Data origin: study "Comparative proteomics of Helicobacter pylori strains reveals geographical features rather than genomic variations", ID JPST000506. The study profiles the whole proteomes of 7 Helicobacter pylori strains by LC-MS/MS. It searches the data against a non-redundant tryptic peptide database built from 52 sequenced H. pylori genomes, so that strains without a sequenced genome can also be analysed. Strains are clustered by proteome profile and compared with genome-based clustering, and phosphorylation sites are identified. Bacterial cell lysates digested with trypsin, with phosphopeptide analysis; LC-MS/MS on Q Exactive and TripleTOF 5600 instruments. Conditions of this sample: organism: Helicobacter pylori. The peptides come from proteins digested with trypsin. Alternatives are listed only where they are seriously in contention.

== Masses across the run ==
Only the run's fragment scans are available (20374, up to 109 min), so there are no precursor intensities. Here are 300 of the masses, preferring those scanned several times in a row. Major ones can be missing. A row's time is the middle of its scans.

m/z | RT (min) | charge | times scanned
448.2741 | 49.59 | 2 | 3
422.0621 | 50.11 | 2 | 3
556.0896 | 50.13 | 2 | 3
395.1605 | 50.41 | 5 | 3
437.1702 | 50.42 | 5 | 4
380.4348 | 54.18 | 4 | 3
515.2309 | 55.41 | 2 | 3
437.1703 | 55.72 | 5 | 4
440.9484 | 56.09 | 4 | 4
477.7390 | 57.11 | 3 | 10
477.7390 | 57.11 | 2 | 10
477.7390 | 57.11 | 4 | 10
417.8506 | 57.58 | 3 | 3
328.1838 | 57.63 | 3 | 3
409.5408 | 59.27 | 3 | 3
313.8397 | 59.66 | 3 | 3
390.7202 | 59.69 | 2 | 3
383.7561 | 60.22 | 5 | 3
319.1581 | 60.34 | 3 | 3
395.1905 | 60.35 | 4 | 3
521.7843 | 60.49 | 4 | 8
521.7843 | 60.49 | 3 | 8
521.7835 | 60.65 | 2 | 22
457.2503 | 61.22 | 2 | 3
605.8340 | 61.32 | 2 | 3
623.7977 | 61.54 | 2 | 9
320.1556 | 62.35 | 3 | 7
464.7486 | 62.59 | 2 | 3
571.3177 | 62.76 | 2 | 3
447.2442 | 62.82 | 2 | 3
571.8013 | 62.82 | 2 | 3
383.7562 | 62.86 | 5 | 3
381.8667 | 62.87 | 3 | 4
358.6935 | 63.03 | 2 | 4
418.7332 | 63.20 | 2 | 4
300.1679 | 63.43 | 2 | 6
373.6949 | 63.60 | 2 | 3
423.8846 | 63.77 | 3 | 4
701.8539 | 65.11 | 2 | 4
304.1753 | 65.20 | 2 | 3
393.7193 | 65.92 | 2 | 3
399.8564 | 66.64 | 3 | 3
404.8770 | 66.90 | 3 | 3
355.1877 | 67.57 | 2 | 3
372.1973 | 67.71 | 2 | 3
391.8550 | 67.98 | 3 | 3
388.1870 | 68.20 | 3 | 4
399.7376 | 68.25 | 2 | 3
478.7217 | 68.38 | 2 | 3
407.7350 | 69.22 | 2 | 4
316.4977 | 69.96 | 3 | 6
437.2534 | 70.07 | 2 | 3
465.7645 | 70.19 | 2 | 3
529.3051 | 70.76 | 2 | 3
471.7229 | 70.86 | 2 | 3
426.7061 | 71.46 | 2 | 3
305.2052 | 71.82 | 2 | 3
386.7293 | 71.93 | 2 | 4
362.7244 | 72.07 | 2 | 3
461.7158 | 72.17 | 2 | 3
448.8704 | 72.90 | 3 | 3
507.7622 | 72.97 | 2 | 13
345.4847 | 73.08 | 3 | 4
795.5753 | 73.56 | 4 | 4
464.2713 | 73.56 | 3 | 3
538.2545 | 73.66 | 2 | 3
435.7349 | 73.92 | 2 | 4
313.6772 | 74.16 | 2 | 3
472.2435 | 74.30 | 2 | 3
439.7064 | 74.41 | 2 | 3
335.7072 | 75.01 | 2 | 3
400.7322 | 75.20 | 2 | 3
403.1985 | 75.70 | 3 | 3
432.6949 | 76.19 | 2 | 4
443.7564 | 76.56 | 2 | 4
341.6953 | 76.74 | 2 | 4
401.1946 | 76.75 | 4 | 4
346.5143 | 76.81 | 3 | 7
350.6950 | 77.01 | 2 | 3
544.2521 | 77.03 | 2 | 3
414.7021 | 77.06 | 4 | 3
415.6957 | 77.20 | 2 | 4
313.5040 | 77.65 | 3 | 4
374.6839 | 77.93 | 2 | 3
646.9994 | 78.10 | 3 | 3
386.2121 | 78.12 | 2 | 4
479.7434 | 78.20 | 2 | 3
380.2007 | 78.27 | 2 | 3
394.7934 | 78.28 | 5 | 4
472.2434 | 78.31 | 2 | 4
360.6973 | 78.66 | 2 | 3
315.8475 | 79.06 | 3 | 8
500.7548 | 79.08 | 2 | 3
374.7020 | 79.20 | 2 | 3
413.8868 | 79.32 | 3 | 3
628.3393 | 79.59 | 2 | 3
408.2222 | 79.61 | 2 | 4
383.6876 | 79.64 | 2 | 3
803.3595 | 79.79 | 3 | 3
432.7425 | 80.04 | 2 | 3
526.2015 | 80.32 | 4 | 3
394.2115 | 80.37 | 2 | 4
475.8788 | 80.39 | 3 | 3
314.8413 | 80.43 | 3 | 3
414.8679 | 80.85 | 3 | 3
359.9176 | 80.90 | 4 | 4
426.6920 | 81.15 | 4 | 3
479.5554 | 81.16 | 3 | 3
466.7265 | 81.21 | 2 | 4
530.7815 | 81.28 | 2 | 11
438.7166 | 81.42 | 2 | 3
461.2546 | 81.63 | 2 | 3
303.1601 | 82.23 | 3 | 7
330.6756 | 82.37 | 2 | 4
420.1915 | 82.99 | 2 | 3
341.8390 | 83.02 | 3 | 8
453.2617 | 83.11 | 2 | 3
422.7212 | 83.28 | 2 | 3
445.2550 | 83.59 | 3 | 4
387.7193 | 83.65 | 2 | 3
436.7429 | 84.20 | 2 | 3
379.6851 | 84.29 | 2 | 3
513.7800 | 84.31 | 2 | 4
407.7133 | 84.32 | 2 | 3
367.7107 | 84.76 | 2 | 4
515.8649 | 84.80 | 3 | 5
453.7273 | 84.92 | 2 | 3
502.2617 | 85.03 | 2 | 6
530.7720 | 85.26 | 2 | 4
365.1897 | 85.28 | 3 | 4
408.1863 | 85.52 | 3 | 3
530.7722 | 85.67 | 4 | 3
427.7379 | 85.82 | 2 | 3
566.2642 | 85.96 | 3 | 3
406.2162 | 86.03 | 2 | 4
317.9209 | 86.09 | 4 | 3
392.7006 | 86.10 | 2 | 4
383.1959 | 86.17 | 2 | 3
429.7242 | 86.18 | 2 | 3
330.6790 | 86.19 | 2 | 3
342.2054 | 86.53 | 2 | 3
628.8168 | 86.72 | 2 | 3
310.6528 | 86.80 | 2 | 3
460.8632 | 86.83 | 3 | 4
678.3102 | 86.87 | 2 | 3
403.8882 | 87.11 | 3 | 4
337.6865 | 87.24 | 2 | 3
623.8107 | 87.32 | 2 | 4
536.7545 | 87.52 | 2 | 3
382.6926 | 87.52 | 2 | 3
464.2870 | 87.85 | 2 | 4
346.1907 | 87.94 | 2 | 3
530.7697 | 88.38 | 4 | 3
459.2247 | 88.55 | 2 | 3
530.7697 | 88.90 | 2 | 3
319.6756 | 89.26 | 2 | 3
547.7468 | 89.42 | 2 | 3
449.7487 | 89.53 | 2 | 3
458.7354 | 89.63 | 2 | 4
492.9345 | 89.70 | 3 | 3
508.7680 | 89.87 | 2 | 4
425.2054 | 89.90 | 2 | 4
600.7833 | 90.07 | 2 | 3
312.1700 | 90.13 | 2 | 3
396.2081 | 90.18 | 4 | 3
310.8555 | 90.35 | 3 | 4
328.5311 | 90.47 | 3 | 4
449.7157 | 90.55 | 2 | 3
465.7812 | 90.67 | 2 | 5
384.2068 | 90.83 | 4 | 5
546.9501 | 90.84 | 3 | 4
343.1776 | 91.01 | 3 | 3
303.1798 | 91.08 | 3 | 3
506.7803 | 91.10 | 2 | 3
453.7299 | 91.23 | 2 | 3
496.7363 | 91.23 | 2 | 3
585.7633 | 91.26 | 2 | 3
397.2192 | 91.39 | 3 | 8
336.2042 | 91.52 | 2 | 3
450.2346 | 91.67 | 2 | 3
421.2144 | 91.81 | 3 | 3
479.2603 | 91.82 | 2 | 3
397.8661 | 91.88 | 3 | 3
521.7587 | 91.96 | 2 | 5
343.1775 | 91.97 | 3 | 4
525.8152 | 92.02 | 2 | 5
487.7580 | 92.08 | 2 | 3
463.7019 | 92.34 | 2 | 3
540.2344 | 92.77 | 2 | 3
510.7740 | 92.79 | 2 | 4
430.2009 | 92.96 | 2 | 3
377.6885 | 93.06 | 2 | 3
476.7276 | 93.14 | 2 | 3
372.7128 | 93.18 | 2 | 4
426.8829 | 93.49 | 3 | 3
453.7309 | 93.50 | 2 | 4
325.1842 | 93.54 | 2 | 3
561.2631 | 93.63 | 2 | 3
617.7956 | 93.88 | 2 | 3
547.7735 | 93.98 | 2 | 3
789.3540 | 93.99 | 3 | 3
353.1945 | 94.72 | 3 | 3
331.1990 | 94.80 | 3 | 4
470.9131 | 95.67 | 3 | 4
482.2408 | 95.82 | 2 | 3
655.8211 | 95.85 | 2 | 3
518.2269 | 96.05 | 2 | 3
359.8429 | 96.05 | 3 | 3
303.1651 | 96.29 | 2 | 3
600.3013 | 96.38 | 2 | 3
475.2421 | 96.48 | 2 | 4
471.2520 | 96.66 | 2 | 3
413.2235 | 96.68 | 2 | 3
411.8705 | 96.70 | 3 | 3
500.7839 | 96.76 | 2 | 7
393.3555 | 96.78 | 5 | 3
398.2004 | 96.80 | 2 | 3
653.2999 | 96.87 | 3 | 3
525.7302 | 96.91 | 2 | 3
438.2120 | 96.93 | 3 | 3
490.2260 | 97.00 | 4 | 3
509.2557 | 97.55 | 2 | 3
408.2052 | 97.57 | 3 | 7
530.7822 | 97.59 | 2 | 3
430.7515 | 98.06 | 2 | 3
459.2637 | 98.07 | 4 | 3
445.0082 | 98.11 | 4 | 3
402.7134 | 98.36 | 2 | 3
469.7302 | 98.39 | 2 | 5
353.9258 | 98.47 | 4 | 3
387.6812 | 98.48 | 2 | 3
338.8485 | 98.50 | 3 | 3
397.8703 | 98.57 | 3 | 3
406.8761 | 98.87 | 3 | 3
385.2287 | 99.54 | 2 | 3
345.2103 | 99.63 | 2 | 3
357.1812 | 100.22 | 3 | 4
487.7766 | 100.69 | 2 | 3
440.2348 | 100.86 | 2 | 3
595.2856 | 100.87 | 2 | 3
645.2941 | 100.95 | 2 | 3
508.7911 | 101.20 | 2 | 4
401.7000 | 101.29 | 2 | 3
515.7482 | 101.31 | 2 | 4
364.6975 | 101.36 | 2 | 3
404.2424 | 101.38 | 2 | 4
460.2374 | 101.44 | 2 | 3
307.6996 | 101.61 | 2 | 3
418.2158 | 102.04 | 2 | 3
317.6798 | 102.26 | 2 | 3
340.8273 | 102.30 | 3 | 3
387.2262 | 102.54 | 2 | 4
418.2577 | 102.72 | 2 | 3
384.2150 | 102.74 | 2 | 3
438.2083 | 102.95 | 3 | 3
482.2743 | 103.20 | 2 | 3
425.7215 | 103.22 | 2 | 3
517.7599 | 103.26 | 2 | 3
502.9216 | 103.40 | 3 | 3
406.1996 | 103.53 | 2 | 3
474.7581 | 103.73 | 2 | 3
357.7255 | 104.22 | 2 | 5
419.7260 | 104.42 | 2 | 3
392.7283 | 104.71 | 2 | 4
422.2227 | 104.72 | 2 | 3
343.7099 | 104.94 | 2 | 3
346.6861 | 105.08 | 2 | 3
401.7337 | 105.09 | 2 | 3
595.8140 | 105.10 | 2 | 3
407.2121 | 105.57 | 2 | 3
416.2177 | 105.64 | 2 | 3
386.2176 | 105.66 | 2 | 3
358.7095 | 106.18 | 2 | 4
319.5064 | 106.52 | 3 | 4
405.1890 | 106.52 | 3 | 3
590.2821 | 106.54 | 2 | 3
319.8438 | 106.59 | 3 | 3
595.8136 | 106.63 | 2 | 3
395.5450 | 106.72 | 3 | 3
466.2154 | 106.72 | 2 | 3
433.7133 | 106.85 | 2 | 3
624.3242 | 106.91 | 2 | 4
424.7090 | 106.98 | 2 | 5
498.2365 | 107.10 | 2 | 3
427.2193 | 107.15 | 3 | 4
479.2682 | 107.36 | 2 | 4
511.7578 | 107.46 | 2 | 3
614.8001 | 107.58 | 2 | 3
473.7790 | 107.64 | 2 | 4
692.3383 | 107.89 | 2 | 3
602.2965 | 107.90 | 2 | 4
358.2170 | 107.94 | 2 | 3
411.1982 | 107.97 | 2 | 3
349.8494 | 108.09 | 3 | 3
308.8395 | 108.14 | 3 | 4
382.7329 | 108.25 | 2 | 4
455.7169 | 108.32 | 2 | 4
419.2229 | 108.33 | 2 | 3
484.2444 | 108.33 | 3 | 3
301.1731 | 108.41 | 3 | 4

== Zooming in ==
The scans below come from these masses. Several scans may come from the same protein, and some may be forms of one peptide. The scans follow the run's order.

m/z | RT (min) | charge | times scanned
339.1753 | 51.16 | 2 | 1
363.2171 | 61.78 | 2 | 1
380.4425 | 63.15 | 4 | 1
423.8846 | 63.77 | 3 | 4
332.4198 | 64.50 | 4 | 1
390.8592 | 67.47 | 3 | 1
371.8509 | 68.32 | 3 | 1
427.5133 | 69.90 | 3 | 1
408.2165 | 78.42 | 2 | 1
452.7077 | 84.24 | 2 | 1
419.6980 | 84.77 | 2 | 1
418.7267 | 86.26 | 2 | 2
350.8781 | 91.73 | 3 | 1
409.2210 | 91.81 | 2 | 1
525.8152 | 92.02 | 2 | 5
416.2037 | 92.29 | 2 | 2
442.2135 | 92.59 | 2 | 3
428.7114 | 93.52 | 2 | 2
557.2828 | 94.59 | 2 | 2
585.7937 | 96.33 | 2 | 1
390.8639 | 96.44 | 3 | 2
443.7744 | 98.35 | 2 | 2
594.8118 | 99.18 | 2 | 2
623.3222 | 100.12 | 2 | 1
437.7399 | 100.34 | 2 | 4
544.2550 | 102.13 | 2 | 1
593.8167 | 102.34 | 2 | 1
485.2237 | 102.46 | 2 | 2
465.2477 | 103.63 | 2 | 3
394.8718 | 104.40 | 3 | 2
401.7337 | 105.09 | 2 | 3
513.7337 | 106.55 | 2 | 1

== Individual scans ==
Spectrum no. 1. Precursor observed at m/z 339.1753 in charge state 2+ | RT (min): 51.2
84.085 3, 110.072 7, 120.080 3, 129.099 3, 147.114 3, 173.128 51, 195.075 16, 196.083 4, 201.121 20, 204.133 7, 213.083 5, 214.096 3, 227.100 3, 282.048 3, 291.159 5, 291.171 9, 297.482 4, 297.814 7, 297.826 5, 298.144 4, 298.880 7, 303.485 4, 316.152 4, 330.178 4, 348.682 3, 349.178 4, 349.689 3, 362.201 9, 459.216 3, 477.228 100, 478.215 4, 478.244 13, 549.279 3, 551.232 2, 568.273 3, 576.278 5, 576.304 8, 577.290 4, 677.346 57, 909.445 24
Call: TVDASGK
Estimated probability: 0.99
Annotated peaks: 477.228 y5; 677.346 parent; 173.128 a2; 201.121 b2; 362.201 y4; 291.171 y3; 576.304 y6; 204.133 y2; 316.152 b3; 330.178 parent-H2O++; 298.144 b3-H2O; 459.216 y5-H2O; 147.114 y1

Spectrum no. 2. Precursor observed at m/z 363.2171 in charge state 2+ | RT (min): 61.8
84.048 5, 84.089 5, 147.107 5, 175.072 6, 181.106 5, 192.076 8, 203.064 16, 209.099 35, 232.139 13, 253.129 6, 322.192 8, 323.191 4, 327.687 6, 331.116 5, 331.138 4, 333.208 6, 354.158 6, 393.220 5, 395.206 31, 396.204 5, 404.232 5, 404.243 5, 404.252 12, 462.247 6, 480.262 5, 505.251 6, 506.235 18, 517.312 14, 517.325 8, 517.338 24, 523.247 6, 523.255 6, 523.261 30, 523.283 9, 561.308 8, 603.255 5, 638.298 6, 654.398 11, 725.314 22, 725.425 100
Call: AHIASVK
Estimated probability: 0.98
Annotated peaks: 209.099 b2; 517.338 y5; 404.252 y4; 654.398 y6; 561.308 b6-H2O; 322.192 b3; 462.247 b5-H2O; 333.208 y3; 181.106 a2; 393.220 b4; 480.262 b5

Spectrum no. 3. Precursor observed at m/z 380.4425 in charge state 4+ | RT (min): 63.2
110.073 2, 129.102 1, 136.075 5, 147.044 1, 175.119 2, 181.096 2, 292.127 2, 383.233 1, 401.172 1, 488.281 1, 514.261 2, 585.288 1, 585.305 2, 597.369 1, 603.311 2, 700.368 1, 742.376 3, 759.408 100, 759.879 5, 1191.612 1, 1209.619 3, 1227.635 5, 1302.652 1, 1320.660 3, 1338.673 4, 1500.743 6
Call: YQGGHNAGHTIVHK
Estimated probability: 0.60
Annotated peaks: 759.879 parent++; 136.075 imm(Y); 1227.635 y12; 1338.673 y13-NH3; 1209.619 y12-H2O; 292.127 b2; 110.073 imm(H); 129.102 y1-H2O; 383.233 y3; 597.369 y5

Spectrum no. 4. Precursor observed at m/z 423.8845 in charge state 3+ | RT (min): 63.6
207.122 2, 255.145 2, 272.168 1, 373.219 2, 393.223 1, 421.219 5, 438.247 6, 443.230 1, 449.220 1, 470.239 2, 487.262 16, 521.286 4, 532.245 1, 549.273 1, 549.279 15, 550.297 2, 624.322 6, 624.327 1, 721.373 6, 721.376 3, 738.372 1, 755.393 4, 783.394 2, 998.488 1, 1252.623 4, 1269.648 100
Call: RTYQPHNTPR
Estimated probability: 0.99
Annotated peaks: 1269.648 parent; 487.262 y4; 549.279 b4; 721.373 y6; 624.322 y5; 421.219 b3; 755.393 a6; 521.286 a4; 470.239 y4-NH3; 373.219 y3; 255.145 y2-NH3; 783.394 b6; 393.223 a3; 449.220 b7++; 998.488 b8

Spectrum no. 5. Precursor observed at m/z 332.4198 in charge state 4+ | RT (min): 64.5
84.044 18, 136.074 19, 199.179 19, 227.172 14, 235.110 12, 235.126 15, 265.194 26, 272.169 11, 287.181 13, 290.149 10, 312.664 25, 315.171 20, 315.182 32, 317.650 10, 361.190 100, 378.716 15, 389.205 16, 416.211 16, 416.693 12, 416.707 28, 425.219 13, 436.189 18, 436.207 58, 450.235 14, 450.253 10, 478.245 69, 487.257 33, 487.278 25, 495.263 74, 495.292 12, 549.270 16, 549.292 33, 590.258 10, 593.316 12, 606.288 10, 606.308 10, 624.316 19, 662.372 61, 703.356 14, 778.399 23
Against scan 4, the neutral mass is about 57.02 Da heavier. Recurring here: scan 4's y4 and y5. Moved by the same mass: that scan's b3 to 478.245, b4 to 606.308.
Call: [Carbamidomethyl]-RTYQPHNTPR
Estimated probability: 0.55
Annotated peaks: 361.190 y6++; 478.245 b3; 487.257 y4; 315.182 b2; 416.707 y7-NH3++; 312.664 y5++; 136.074 imm(Y); 624.316 y5; 84.044 imm(Q-NH3); 416.211 y7-H2O++; 235.126 y4-H2O++; 703.356 b5; 287.181 a2; 425.219 y7++; 272.169 y2; 450.253 a3; 606.308 b4

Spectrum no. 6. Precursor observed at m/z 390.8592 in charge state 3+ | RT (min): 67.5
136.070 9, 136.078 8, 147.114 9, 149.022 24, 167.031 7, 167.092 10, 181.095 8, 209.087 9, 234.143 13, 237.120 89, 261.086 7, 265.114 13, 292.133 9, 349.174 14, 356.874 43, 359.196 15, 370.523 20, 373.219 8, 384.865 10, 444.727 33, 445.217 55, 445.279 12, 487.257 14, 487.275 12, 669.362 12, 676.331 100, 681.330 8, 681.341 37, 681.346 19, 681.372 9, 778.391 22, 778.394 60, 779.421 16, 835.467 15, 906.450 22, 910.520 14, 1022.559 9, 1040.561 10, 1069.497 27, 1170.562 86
Call: TYQPH[Carbamidomethyl]NTPR
Estimated probability: 0.90
Annotated peaks: 237.120 a2; 1170.562 parent; 778.394 y6; 445.217 y7-NH3++; 681.341 y5; 444.727 y7-H2O++; 1069.497 y8; 906.450 y7; 487.257 y4; 265.114 b2; 136.078 imm(Y); 373.219 y3

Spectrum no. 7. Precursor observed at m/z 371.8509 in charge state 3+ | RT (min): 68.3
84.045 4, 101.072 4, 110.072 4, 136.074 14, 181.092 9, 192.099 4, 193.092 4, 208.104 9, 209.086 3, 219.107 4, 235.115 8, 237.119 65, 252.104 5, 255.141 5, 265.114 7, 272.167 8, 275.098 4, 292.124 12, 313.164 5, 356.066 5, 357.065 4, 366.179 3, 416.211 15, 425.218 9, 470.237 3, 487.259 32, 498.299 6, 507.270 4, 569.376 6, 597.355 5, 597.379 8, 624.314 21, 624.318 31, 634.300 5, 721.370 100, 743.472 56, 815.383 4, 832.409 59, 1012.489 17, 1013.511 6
Compared with scan 6, the neutral mass is about 57.02 Da lighter. Shared peaks include scan 6's b2 and y4. Moved by the same mass: that scan's y5 to 624.318, y6 to 721.370, y8 to 1012.489.
Call: TYQPHNTPR
Estimated probability: 0.99
Annotated peaks: 721.370 y6; 237.119 a2; 832.409 y7-NH3; 487.259 y4; 624.318 y5; 1012.489 y8; 416.211 y7-H2O++; 136.074 imm(Y); 425.218 y7++; 272.167 y2; 265.114 b2; 255.141 y2-NH3; 110.072 imm(H); 101.072 imm(Q); 84.045 imm(Q-NH3); 366.179 parent-NH3+++; 470.237 y4-NH3

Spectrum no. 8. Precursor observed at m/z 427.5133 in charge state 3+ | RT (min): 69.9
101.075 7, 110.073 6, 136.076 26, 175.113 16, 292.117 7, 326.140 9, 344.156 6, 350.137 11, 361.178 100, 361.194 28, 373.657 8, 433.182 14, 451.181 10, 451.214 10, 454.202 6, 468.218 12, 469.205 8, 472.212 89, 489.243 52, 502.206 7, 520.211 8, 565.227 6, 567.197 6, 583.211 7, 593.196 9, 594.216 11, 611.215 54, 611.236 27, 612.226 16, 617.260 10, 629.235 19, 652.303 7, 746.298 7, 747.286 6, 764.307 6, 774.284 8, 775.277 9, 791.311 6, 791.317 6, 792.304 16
Call: ETHTC[Carbamidomethyl]YQGER
Estimated probability: 0.90
Annotated peaks: 361.178 y3; 472.212 y4-NH3; 611.215 b5-H2O; 489.243 y4; 136.076 imm(Y); 629.235 b5; 792.304 b6; 774.284 b6-H2O; 469.205 b4; 652.303 y5; 344.156 y3-NH3; 110.073 imm(H); 764.307 a6

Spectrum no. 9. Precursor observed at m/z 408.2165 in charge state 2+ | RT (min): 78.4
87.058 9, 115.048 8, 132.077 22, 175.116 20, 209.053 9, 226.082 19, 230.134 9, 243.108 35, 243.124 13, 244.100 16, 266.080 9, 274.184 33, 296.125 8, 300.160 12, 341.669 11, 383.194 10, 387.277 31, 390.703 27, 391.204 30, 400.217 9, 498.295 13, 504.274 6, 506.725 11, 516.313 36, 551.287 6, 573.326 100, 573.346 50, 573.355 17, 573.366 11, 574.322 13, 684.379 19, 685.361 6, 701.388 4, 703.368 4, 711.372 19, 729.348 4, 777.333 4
Call: NQGEIVR
Estimated probability: 0.90
Annotated peaks: 573.326 y5; 516.313 y4; 243.108 b2; 274.184 y2; 387.277 y3; 175.116 y1; 226.082 b2-NH3; 684.379 y6-NH3; 498.295 y4-H2O; 701.388 y6

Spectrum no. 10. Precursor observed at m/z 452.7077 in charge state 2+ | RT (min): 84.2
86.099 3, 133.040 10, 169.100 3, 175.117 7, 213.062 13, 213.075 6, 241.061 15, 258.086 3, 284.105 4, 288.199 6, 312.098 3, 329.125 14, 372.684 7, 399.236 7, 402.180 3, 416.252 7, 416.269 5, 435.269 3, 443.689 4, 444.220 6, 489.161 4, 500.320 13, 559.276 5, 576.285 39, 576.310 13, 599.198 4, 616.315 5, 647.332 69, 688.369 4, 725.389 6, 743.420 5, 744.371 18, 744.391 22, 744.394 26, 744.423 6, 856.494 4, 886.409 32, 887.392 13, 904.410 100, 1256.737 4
Call: C[Carbamidomethyl]PAC[Carbamidomethyl]QLR
Estimated probability: 0.99
Annotated peaks: 904.410 parent; 647.332 y5; 576.285 y4; 744.391 y6; 329.125 b3; 133.040 a1; 175.117 y1; 399.236 y3-NH3; 288.199 y2; 559.276 y4-NH3; 416.269 y3; 489.161 b4; 599.198 b5-H2O; 402.180 internal-C[Carbamidomethyl]QL; 86.099 imm(L/I); 258.086 b2

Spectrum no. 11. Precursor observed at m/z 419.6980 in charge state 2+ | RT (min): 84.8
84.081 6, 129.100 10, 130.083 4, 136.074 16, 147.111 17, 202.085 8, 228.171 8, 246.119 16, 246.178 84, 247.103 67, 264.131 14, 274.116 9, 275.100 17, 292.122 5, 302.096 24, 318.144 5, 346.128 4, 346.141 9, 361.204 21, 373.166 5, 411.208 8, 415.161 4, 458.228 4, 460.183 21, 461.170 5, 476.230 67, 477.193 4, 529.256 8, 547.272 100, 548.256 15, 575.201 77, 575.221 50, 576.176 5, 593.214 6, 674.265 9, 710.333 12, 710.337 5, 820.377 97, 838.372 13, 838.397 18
Call: QYADDVK
Estimated probability: 0.99
Annotated peaks: 547.272 y5; 246.178 y2; 575.201 b5-H2O; 476.230 y4; 302.096 internal-ADD; 361.204 y3; 460.183 b4-H2O; 275.100 b2-NH3; 147.111 y1; 136.074 imm(Y); 264.131 a2; 129.100 y1-H2O; 274.116 b2-H2O; 674.265 b6-H2O; 346.141 b3-NH3; 529.256 y5-H2O; 593.214 b5; 84.081 imm(K-NH3); 461.170 b4-NH3; 292.122 b2; 710.337 y6; 576.176 b5-NH3; 130.083 y1-NH3; 458.228 y4-H2O

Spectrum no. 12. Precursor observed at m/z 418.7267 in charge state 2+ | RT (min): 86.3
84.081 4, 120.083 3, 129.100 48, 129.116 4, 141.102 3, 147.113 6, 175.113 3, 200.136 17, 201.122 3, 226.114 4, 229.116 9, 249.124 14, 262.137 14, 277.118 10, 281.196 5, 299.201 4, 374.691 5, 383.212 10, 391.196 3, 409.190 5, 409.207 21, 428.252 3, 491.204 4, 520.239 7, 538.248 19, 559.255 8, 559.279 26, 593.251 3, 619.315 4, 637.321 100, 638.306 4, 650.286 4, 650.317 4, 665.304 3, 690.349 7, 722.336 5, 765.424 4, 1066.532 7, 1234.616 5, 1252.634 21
Call: AKVEFDK
Estimated probability: 0.99
Annotated peaks: 637.321 y5; 409.207 y3; 538.248 y4; 200.136 b2; 249.124 internal-EF-CO; 262.137 y2; 277.118 internal-EF; 383.212 y6++; 690.349 b6; 520.239 y4-H2O; 147.113 y1; 374.691 y6-NH3++; 281.196 b3-H2O; 619.315 y5-H2O; 765.424 y6; 84.081 imm(K-NH3); 391.196 y3-H2O; 428.252 b4; 120.083 imm(F)

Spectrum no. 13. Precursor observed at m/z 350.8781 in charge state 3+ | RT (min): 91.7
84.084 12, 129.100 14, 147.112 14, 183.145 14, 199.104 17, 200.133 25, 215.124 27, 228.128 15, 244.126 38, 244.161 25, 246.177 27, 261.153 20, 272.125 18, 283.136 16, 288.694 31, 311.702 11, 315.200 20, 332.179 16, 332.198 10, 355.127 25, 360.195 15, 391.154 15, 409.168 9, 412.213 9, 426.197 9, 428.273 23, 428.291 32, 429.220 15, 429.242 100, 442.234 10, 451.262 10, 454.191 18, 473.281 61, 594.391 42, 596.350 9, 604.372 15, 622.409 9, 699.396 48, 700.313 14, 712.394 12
Call: PLKPSVPANK
Estimated probability: 0.98
Annotated peaks: 429.242 y4; 244.126 y2-NH3; 215.124 y4++; 261.153 y2; 283.136 internal-PAN; 604.372 b6-H2O; 183.145 a2; 147.112 y1; 712.394 y7; 311.702 b6++; 332.198 y3; 412.213 y4-NH3

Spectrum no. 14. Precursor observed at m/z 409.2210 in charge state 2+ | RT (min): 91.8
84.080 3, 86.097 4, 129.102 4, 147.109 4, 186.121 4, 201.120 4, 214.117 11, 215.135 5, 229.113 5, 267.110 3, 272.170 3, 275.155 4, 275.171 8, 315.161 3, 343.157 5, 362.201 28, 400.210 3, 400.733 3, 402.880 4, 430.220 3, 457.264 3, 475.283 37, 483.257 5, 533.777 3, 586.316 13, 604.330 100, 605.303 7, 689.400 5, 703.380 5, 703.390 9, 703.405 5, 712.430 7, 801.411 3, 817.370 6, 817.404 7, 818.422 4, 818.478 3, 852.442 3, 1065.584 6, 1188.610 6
Call: GGVEISGAK
Estimated probability: 0.95
Runners-up: NVEITNK [0.05]
The evidence is split between these peptides.
Annotated peaks (best match): 604.330 y6; 475.283 y5; 362.201 y4; 586.316 y6-H2O; 214.117 b3; 275.171 y3; 703.405 y7; 343.157 b4; 147.109 y1; 201.120 y2-NH3; 186.121 a3; 129.102 y1-H2O; 86.097 imm(L/I); 84.080 imm(K-NH3); 400.210 parent-H2O++

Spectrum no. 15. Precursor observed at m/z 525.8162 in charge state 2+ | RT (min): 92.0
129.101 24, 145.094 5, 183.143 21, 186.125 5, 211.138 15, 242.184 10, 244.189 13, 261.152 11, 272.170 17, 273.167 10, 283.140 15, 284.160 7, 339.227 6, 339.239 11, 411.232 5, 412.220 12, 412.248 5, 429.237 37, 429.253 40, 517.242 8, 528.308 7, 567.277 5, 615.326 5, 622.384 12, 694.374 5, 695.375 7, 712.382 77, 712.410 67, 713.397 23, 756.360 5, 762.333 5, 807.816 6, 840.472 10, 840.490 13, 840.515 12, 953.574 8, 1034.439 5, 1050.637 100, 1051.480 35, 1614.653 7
Same neutral mass as scan 13, at another charge and at about the same time. Recurring here: scan 13's y2, y4 and y7.
Call: PLKPSVPANK
Estimated probability: 0.99
Annotated peaks: 712.410 y7; 429.253 y4; 129.101 y1-H2O; 283.140 internal-PAN; 840.490 y8; 622.384 b6; 412.220 y4-NH3; 261.152 y2; 339.239 b3; 953.574 y9; 528.308 y5; 284.160 internal-PSV; 695.375 y7-NH3; 411.232 y4-H2O

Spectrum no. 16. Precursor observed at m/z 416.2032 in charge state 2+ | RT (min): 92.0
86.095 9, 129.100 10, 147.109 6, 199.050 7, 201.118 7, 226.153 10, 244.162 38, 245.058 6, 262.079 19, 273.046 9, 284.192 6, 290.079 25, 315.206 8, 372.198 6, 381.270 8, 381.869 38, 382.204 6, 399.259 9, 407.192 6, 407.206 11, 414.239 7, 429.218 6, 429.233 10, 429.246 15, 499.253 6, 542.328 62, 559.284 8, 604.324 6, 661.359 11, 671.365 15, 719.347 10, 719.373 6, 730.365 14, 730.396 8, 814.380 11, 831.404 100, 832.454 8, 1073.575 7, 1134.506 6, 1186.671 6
Call: C[Carbamidomethyl]EINAPK
Estimated probability: 0.99
Annotated peaks: 831.404 parent; 542.328 y5; 244.162 y2; 290.079 b2; 671.365 y6; 429.246 y4; 407.206 parent-H2O++; 226.153 y2-H2O; 129.100 y1-H2O; 86.095 imm(L/I); 315.206 y3

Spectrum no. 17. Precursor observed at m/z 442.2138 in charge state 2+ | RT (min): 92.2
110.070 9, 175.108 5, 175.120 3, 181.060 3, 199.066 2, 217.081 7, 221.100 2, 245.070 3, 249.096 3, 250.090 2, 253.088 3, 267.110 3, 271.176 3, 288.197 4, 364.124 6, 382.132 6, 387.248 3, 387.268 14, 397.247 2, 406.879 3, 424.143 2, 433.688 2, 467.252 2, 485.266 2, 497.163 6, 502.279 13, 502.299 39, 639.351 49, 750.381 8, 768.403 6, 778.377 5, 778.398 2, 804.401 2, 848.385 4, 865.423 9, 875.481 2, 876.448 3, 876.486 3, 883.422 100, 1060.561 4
Call: DEHDVLR
Estimated probability: 0.99
Annotated peaks: 883.422 parent; 639.351 y5; 502.299 y4; 387.268 y3; 110.070 imm(H); 750.381 y6-H2O; 217.081 a2; 364.124 b3-H2O; 497.163 b4; 768.403 y6; 382.132 b3; 175.120 y1; 267.110 internal-EH; 271.176 y2-NH3; 249.096 internal-EH-H2O; 485.266 y4-NH3

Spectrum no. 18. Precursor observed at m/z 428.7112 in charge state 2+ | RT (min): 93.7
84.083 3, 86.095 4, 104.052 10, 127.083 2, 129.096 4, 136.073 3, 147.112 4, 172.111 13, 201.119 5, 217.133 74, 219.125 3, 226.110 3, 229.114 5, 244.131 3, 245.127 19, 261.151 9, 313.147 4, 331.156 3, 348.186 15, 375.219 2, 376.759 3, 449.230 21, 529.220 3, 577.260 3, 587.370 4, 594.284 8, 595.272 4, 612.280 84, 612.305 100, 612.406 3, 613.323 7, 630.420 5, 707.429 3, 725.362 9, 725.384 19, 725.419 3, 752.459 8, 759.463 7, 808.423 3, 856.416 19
Call: MIYTSNK
Estimated probability: 0.99
Annotated peaks: 612.305 y5; 217.133 a2; 449.230 y4; 725.384 y6; 245.127 b2; 856.416 parent; 348.186 y3; 104.052 imm(M); 261.151 y2; 594.284 y5-H2O; 595.272 y5-NH3; 147.112 y1; 86.095 imm(L/I); 331.156 y3-NH3; 244.131 y2-NH3; 136.073 imm(Y)

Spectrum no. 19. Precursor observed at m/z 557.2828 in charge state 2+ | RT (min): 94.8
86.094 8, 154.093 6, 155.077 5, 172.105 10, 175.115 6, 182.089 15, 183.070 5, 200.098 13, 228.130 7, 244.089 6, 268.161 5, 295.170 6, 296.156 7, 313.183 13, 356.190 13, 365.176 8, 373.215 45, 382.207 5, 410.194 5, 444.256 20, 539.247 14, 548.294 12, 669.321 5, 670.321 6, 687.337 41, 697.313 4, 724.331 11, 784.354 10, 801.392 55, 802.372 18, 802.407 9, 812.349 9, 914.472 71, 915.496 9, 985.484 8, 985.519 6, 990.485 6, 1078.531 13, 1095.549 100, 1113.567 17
Call: QALNENAPTR
Estimated probability: 0.99
Annotated peaks: 914.472 y8; 801.392 y7; 373.215 y3; 687.337 y6; 444.256 y4; 1113.567 parent; 182.089 b2-H2O; 539.247 b5-NH3; 356.190 y3-NH3; 313.183 b3; 724.331 b7-NH3; 784.354 y7-NH3; 86.094 imm(L/I); 296.156 b3-NH3; 985.519 y9; 670.321 b6; 669.321 y6-H2O

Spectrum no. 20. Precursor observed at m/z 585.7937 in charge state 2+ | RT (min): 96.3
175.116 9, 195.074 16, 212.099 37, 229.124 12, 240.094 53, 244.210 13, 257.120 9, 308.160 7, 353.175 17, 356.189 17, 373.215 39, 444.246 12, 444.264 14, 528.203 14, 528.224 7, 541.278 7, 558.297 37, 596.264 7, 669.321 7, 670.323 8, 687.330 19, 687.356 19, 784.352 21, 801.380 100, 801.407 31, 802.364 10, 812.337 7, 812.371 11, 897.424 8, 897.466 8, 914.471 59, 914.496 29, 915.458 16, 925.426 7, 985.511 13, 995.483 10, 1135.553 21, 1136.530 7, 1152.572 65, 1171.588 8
Against scan 19, this peptide measures about 57.02 Da heavier. Shared peaks include scan 19's y3, y4, y6, y7, y8 and y9.
Call: [Carbamidomethyl]-QALNENAPTR
Estimated probability: 0.85
Annotated peaks: 801.380 y7; 914.471 y8; 240.094 b2-NH3; 373.215 y3; 558.297 y5; 784.352 y7-NH3; 687.330 y6; 353.175 b3-NH3; 356.189 y3-NH3; 444.264 y4; 985.511 y9; 229.124 a2; 175.116 y1; 257.120 b2; 897.424 y8-NH3; 670.323 y6-NH3; 596.264 b5-NH3; 541.278 y5-NH3; 669.321 y6-H2O

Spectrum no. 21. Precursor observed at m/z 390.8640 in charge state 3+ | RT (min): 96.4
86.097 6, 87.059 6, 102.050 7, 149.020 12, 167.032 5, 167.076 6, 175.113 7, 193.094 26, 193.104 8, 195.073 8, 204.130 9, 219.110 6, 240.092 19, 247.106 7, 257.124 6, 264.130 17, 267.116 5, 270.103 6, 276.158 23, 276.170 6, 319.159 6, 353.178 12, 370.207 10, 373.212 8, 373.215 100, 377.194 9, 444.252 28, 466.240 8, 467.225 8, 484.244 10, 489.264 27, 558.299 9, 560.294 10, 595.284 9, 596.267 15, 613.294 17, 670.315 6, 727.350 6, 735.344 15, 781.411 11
The same neutral mass as scan 20, at another charge and at about the same time. Recurring here: scan 20's b2, y3 and y5.
Call: [Carbamidomethyl]-QALNENAPTR
Estimated probability: 0.75
Annotated peaks: 373.215 y3; 444.252 y4; 613.294 b5; 596.267 b5-NH3; 353.178 b3-NH3; 370.207 b3; 484.244 b4; 558.299 y5; 595.284 b5-H2O; 466.240 b4-H2O; 467.225 b4-NH3; 86.097 imm(L/I); 276.170 y2; 257.124 b2; 670.315 y6-NH3; 727.350 b6

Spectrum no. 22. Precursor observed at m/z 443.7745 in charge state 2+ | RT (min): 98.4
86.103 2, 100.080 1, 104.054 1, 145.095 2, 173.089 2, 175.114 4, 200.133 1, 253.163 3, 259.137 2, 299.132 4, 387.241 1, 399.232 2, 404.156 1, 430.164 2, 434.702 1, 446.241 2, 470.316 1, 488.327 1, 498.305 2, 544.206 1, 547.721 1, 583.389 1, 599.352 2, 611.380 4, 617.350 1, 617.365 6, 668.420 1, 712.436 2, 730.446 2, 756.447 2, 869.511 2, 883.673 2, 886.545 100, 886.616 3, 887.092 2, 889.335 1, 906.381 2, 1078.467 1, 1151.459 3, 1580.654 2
Call: LREVITR
Estimated probability: 0.99
Annotated peaks: 886.545 parent; 617.365 y5; 611.380 b5; 253.163 b2-NH3; 712.436 b6; 599.352 y5-H2O; 498.305 b4; 259.137 y2-NH3; 756.447 y6-NH3; 399.232 b3; 387.241 y6++; 488.327 y4; 470.316 y4-H2O

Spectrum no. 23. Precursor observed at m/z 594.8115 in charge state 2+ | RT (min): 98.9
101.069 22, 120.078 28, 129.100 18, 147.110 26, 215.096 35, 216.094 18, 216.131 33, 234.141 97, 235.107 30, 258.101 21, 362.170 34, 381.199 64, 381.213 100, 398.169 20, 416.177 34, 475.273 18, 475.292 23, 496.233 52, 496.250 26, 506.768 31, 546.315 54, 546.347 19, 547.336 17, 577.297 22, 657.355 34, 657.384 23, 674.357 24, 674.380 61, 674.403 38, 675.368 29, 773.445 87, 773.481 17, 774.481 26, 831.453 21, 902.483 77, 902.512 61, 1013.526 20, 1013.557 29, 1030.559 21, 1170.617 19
Call: ASQEVQANTLK
Estimated probability: 0.99
Annotated peaks: 773.445 y7; 902.483 y8; 674.380 y6; 546.315 y5; 657.355 y6-NH3; 416.177 b4; 506.768 y9-H2O++; 147.110 y1; 475.292 y4; 101.069 imm(Q); 1030.559 y9; 1013.526 y9-NH3; 398.169 b4-H2O; 129.100 y1-H2O

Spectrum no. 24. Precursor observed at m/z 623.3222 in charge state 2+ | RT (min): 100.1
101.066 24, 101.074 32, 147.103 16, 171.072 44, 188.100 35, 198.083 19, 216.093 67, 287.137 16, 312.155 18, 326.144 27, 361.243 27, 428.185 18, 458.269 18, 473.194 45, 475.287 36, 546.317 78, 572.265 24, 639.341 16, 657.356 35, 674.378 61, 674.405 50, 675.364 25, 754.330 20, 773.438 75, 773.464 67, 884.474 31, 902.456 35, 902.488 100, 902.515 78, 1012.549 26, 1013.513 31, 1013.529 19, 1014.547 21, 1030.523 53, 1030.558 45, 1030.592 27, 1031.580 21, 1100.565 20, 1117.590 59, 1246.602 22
Against scan 23, the neutral mass is about 57.02 Da heavier. Shared peaks include that scan's y4, y5, y6, y8 and y9. Shifted by that mass: that scan's b4 to 473.194.
Call: [Carbamidomethyl]-ASQEVQANTLK
Estimated probability: 0.85
Annotated peaks: 902.488 y8; 546.317 y5; 773.464 y7; 674.378 y6; 1117.590 y10; 473.194 b4; 1030.558 y9; 475.287 y4; 657.356 y6-NH3; 188.100 a2; 884.474 y8-H2O; 326.144 b3-H2O; 361.243 y3; 1012.549 y9-H2O; 572.265 b5; 754.330 b7-NH3; 1100.565 y10-NH3; 1013.529 y9-NH3; 458.269 y4-NH3

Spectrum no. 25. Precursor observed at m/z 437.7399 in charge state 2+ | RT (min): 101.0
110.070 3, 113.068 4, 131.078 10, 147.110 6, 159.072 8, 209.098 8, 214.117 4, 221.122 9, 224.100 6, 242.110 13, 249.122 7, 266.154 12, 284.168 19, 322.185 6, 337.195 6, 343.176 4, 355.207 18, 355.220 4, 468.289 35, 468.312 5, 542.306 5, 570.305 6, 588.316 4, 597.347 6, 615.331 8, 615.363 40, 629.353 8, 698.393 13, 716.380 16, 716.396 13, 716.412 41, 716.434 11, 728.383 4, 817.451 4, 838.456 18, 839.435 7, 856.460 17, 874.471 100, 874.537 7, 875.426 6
Call: GTTFLAHK
Estimated probability: 0.99
Annotated peaks: 874.471 parent; 716.412 y6; 615.363 y5; 468.289 y4; 284.168 y2; 355.207 y3; 242.110 b3-H2O; 698.393 y6-H2O; 322.185 internal-LAH; 337.195 y3-H2O; 728.383 b7; 817.451 y7; 110.070 imm(H)

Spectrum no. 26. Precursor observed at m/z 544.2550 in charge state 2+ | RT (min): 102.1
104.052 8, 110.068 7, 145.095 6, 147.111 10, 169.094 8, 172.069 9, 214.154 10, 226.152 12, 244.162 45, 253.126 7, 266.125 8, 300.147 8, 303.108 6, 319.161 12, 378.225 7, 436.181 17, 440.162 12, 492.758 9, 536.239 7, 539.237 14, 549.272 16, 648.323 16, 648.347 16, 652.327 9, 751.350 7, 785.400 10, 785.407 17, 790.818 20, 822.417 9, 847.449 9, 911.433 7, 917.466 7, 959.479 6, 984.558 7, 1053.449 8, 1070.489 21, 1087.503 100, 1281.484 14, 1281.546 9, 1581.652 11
Call: NGMHVIC[Carbamidomethyl]EK
Estimated probability: 0.99
Annotated peaks: 1087.503 parent; 436.181 y3; 549.272 y4; 648.347 y5; 539.237 b5; 785.400 y6; 147.111 y1; 652.327 b6; 172.069 b2; 104.052 imm(M); 303.108 b3

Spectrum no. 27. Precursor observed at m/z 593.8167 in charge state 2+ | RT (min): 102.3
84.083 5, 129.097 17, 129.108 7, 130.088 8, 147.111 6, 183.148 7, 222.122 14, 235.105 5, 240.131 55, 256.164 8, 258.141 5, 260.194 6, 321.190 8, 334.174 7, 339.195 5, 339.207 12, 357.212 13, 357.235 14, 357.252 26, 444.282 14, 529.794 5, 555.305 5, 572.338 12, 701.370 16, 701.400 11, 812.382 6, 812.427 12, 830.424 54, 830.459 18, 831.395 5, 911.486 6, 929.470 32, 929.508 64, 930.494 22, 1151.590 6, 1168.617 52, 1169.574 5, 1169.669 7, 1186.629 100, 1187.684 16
Call: EKVEEQSPLK
Estimated probability: 0.99
Annotated peaks: 1186.629 parent; 929.508 y8; 240.131 b2-H2O; 830.424 y7; 357.252 y3; 701.370 y6; 444.282 y4; 357.212 b3; 812.427 y7-H2O; 572.338 y5; 339.207 b3-H2O; 130.088 y1-NH3; 812.382 b7-H2O; 147.111 y1; 260.194 y2; 911.486 y8-H2O; 555.305 y5-NH3; 258.141 b2

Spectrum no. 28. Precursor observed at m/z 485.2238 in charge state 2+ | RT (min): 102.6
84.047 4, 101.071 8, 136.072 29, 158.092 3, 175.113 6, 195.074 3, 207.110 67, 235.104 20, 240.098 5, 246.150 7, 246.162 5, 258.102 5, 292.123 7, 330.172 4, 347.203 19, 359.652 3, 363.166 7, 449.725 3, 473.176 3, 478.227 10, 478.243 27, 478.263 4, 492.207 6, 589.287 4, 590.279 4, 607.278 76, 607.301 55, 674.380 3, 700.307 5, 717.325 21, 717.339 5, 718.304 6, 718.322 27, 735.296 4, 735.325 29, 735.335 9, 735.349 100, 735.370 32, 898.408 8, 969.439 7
Call: AYQEMTAR
Estimated probability: 0.99
Annotated peaks: 735.349 y6; 607.278 y5; 207.110 a2; 478.243 y4; 718.322 y6-NH3; 235.104 b2; 347.203 y3; 898.408 y7; 101.071 imm(Q); 969.439 parent; 363.166 b3; 492.207 b4; 717.339 y6-H2O; 330.172 y3-NH3; 158.092 y1-NH3

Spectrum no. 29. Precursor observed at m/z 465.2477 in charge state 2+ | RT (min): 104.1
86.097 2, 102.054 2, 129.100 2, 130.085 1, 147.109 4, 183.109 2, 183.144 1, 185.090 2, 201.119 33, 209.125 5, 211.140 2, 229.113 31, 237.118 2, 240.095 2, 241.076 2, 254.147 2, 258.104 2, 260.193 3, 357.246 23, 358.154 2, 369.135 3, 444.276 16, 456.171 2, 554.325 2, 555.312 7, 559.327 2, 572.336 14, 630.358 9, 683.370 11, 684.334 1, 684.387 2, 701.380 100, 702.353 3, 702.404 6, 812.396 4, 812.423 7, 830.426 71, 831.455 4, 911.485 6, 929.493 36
Compared with scan 27, this peptide measures about 257.14 Da lighter. Recurring here: that scan's y1, y2, y3, y4, y5, y6 and y7.
Call: VEEQSPLK
Estimated probability: 0.99
Annotated peaks: 701.380 y6; 830.426 y7; 201.119 a2; 229.113 b2; 357.246 y3; 444.276 y4; 572.336 y5; 683.370 y6-H2O; 555.312 y5-NH3; 812.423 y7-H2O; 147.109 y1; 260.193 y2; 358.154 b3; 102.054 imm(E); 211.140 internal-PL; 129.100 y1-H2O; 185.090 internal-SP; 554.325 y5-H2O; 258.104 internal-EQ; 86.097 imm(L/I); 240.095 internal-EQ-H2O; 130.085 y1-NH3

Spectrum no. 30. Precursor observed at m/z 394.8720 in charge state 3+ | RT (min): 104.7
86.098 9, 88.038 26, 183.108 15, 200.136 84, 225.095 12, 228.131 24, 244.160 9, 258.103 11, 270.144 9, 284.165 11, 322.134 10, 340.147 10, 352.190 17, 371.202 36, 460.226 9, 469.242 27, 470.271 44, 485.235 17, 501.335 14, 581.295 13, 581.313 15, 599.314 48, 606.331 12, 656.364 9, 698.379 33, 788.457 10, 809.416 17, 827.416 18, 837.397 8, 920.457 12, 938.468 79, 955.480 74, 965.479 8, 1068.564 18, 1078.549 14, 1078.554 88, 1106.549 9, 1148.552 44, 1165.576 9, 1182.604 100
Call: NIQEVEVSHK
Estimated probability: 0.99
Annotated peaks: 1182.604 parent; 200.136 a2; 938.468 y8-NH3; 955.480 y8; 599.314 y5; 470.271 y4; 371.202 y3; 698.379 y6; 469.242 y8-H2O++; 228.131 b2; 1068.564 y9; 827.416 y7; 485.235 b4; 809.416 y7-H2O; 581.313 y5-H2O; 86.098 imm(L/I)

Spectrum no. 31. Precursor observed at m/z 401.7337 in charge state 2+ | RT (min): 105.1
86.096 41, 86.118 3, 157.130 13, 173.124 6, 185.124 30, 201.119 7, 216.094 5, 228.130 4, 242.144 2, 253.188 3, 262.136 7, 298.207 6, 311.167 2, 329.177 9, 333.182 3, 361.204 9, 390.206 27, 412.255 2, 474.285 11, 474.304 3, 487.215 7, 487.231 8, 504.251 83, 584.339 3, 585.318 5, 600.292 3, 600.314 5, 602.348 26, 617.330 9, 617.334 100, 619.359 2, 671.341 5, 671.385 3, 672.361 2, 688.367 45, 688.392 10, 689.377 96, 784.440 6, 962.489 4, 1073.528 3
Call: ISQLVDK
Estimated probability: 0.99
Annotated peaks: 689.377 y6; 86.096 imm(L/I); 602.348 y5; 474.285 y4; 329.177 b3; 361.204 y3; 262.136 y2; 201.119 b2; 173.124 a2; 585.318 y5-NH3; 584.339 y5-H2O; 311.167 b3-H2O

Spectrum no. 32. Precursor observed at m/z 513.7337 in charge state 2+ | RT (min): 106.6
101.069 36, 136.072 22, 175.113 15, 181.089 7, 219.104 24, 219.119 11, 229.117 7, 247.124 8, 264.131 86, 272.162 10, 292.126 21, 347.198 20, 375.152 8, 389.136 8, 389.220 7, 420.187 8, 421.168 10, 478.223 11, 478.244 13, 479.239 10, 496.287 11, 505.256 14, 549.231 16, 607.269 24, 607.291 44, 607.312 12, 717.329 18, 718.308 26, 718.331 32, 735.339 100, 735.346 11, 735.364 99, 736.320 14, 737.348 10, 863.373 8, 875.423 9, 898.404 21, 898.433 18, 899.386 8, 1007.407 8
Relative to scan 28, the neutral mass is about 57.02 Da heavier. The peaks in common include scan 28's y3, y4, y5, y6 and y7. Shifted by that mass: that scan's b2 to 292.126, b3 to 420.187, b4 to 549.231.
Call: [Carbamidomethyl]-AYQEMTAR
Estimated probability: 0.75
Annotated peaks: 264.131 a2; 607.291 y5; 718.308 y6-NH3; 292.126 b2; 898.404 y7; 347.198 y3; 717.329 y6-H2O; 549.231 b4; 478.244 y4; 735.346 y6; 421.168 internal-YQE; 420.187 b3

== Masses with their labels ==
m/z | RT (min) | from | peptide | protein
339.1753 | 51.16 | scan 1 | TVDASGK | lpp20
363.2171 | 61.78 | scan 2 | AHIASVK | Lipase (A0A4Y4X1Q0)
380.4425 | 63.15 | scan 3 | YQGGHNAGHTIVHK (uncertain) | purA, if the peptide is right
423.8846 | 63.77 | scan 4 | RTYQPHNTPR | rpmH
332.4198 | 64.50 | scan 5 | [Carbamidomethyl]-RTYQPHNTPR (uncertain) | rpmH, if the peptide is right
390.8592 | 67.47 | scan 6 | TYQPH[Carbamidomethyl]NTPR | rpmH
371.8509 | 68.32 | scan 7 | TYQPHNTPR | rpmH
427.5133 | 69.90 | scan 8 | ETHTC[Carbamidomethyl]YQGER | queC
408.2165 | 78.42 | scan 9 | NQGEIVR | ppk
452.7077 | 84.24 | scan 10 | C[Carbamidomethyl]PAC[Carbamidomethyl]QLR | queC
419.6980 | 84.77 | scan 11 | QYADDVK | panB
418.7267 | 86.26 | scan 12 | AKVEFDK | a variant or close relative of Tetratricopeptide repeat protein (A0AB74KSG5)
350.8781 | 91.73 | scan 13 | PLKPSVPANK | Tetratricopeptide repeat protein (A0AB74KSG5)
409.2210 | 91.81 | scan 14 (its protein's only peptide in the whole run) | GGVEISGAK | a variant or close relative of murA (rests on one peptide)
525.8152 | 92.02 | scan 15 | PLKPSVPANK | Tetratricopeptide repeat protein (A0AB74KSG5)
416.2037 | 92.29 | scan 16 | C[Carbamidomethyl]EINAPK | glk
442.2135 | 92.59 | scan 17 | DEHDVLR | a variant or close relative of CopG family transcriptional regulator (A0AB37V0A3)
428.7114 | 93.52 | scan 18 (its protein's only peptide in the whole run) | MIYTSNK | Cytochrome C biogenesis protein (A0A7K1P1I0) (rests on one peptide)
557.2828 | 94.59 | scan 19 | QALNENAPTR | pgk
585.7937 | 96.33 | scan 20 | [Carbamidomethyl]-QALNENAPTR | pgk
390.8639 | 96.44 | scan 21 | [Carbamidomethyl]-QALNENAPTR (uncertain) | pgk, if the peptide is right
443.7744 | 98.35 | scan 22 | LREVITR | a variant or close relative of serS
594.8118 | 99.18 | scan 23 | ASQEVQANTLK | Tetratricopeptide repeat protein (A0AB74KSG5)
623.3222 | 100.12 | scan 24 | [Carbamidomethyl]-ASQEVQANTLK | Tetratricopeptide repeat protein (A0AB74KSG5)
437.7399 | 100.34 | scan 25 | GTTFLAHK | pgk
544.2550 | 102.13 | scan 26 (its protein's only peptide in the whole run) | NGMHVIC[Carbamidomethyl]EK | Oxidoreductase (A0ABD4B4F4) (rests on one peptide)
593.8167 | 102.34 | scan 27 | EKVEEQSPLK | Enoyl-ACP reductase (A0A1Q4N084)
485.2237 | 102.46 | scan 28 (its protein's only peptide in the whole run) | AYQEMTAR | OriC activity response regulator (A0A2T6NZ40) (rests on one peptide)
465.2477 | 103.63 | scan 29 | VEEQSPLK | Enoyl-ACP reductase (A0A1Q4N084)
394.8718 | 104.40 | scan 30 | NIQEVEVSHK | pgk
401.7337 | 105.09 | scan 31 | ISQLVDK | lpp20
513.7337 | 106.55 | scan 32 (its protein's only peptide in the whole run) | [Carbamidomethyl]-AYQEMTAR (uncertain) | OriC activity response regulator (A0A2T6NZ40), if the peptide is right (rests on one peptide)

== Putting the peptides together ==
- Scans 1 and 31: 2 peptides of LPP20 lipoprotein (lpp20, P0A0V0). These scans cover residues 112-118 and 129-135 of its 175 residues.
- Scans 4, 6 and 7: 2 peptides of Large ribosomal subunit protein bL34 (rpmH, P66246). These scans cover residues 3-12 of its 44 residues. Scan 5 may belong here too.
- Scans 8 and 10: 2 peptides of 7-cyano-7-deazaguanine synthase (queC, O25356). These scans cover residues 186-195 and 208-214 of its 226 residues.
- Scans 12, 13, 15, 23 and 24: 3 peptides of Tetratricopeptide repeat protein (EGM89_04610, A0AB74KSG5) or of its close relatives.
- Scans 19, 20, 25 and 30: 3 peptides of Phosphoglycerate kinase (pgk, P56154). These scans cover residues 13-22, 108-117 and 338-345 of its 402 residues. Scan 21 may belong here too.
- Scans 27 and 29: 2 peptides of Enoyl-ACP reductase (F7218_01660, A0A1Q4N084). These scans cover residues 215-224 of its 262 residues.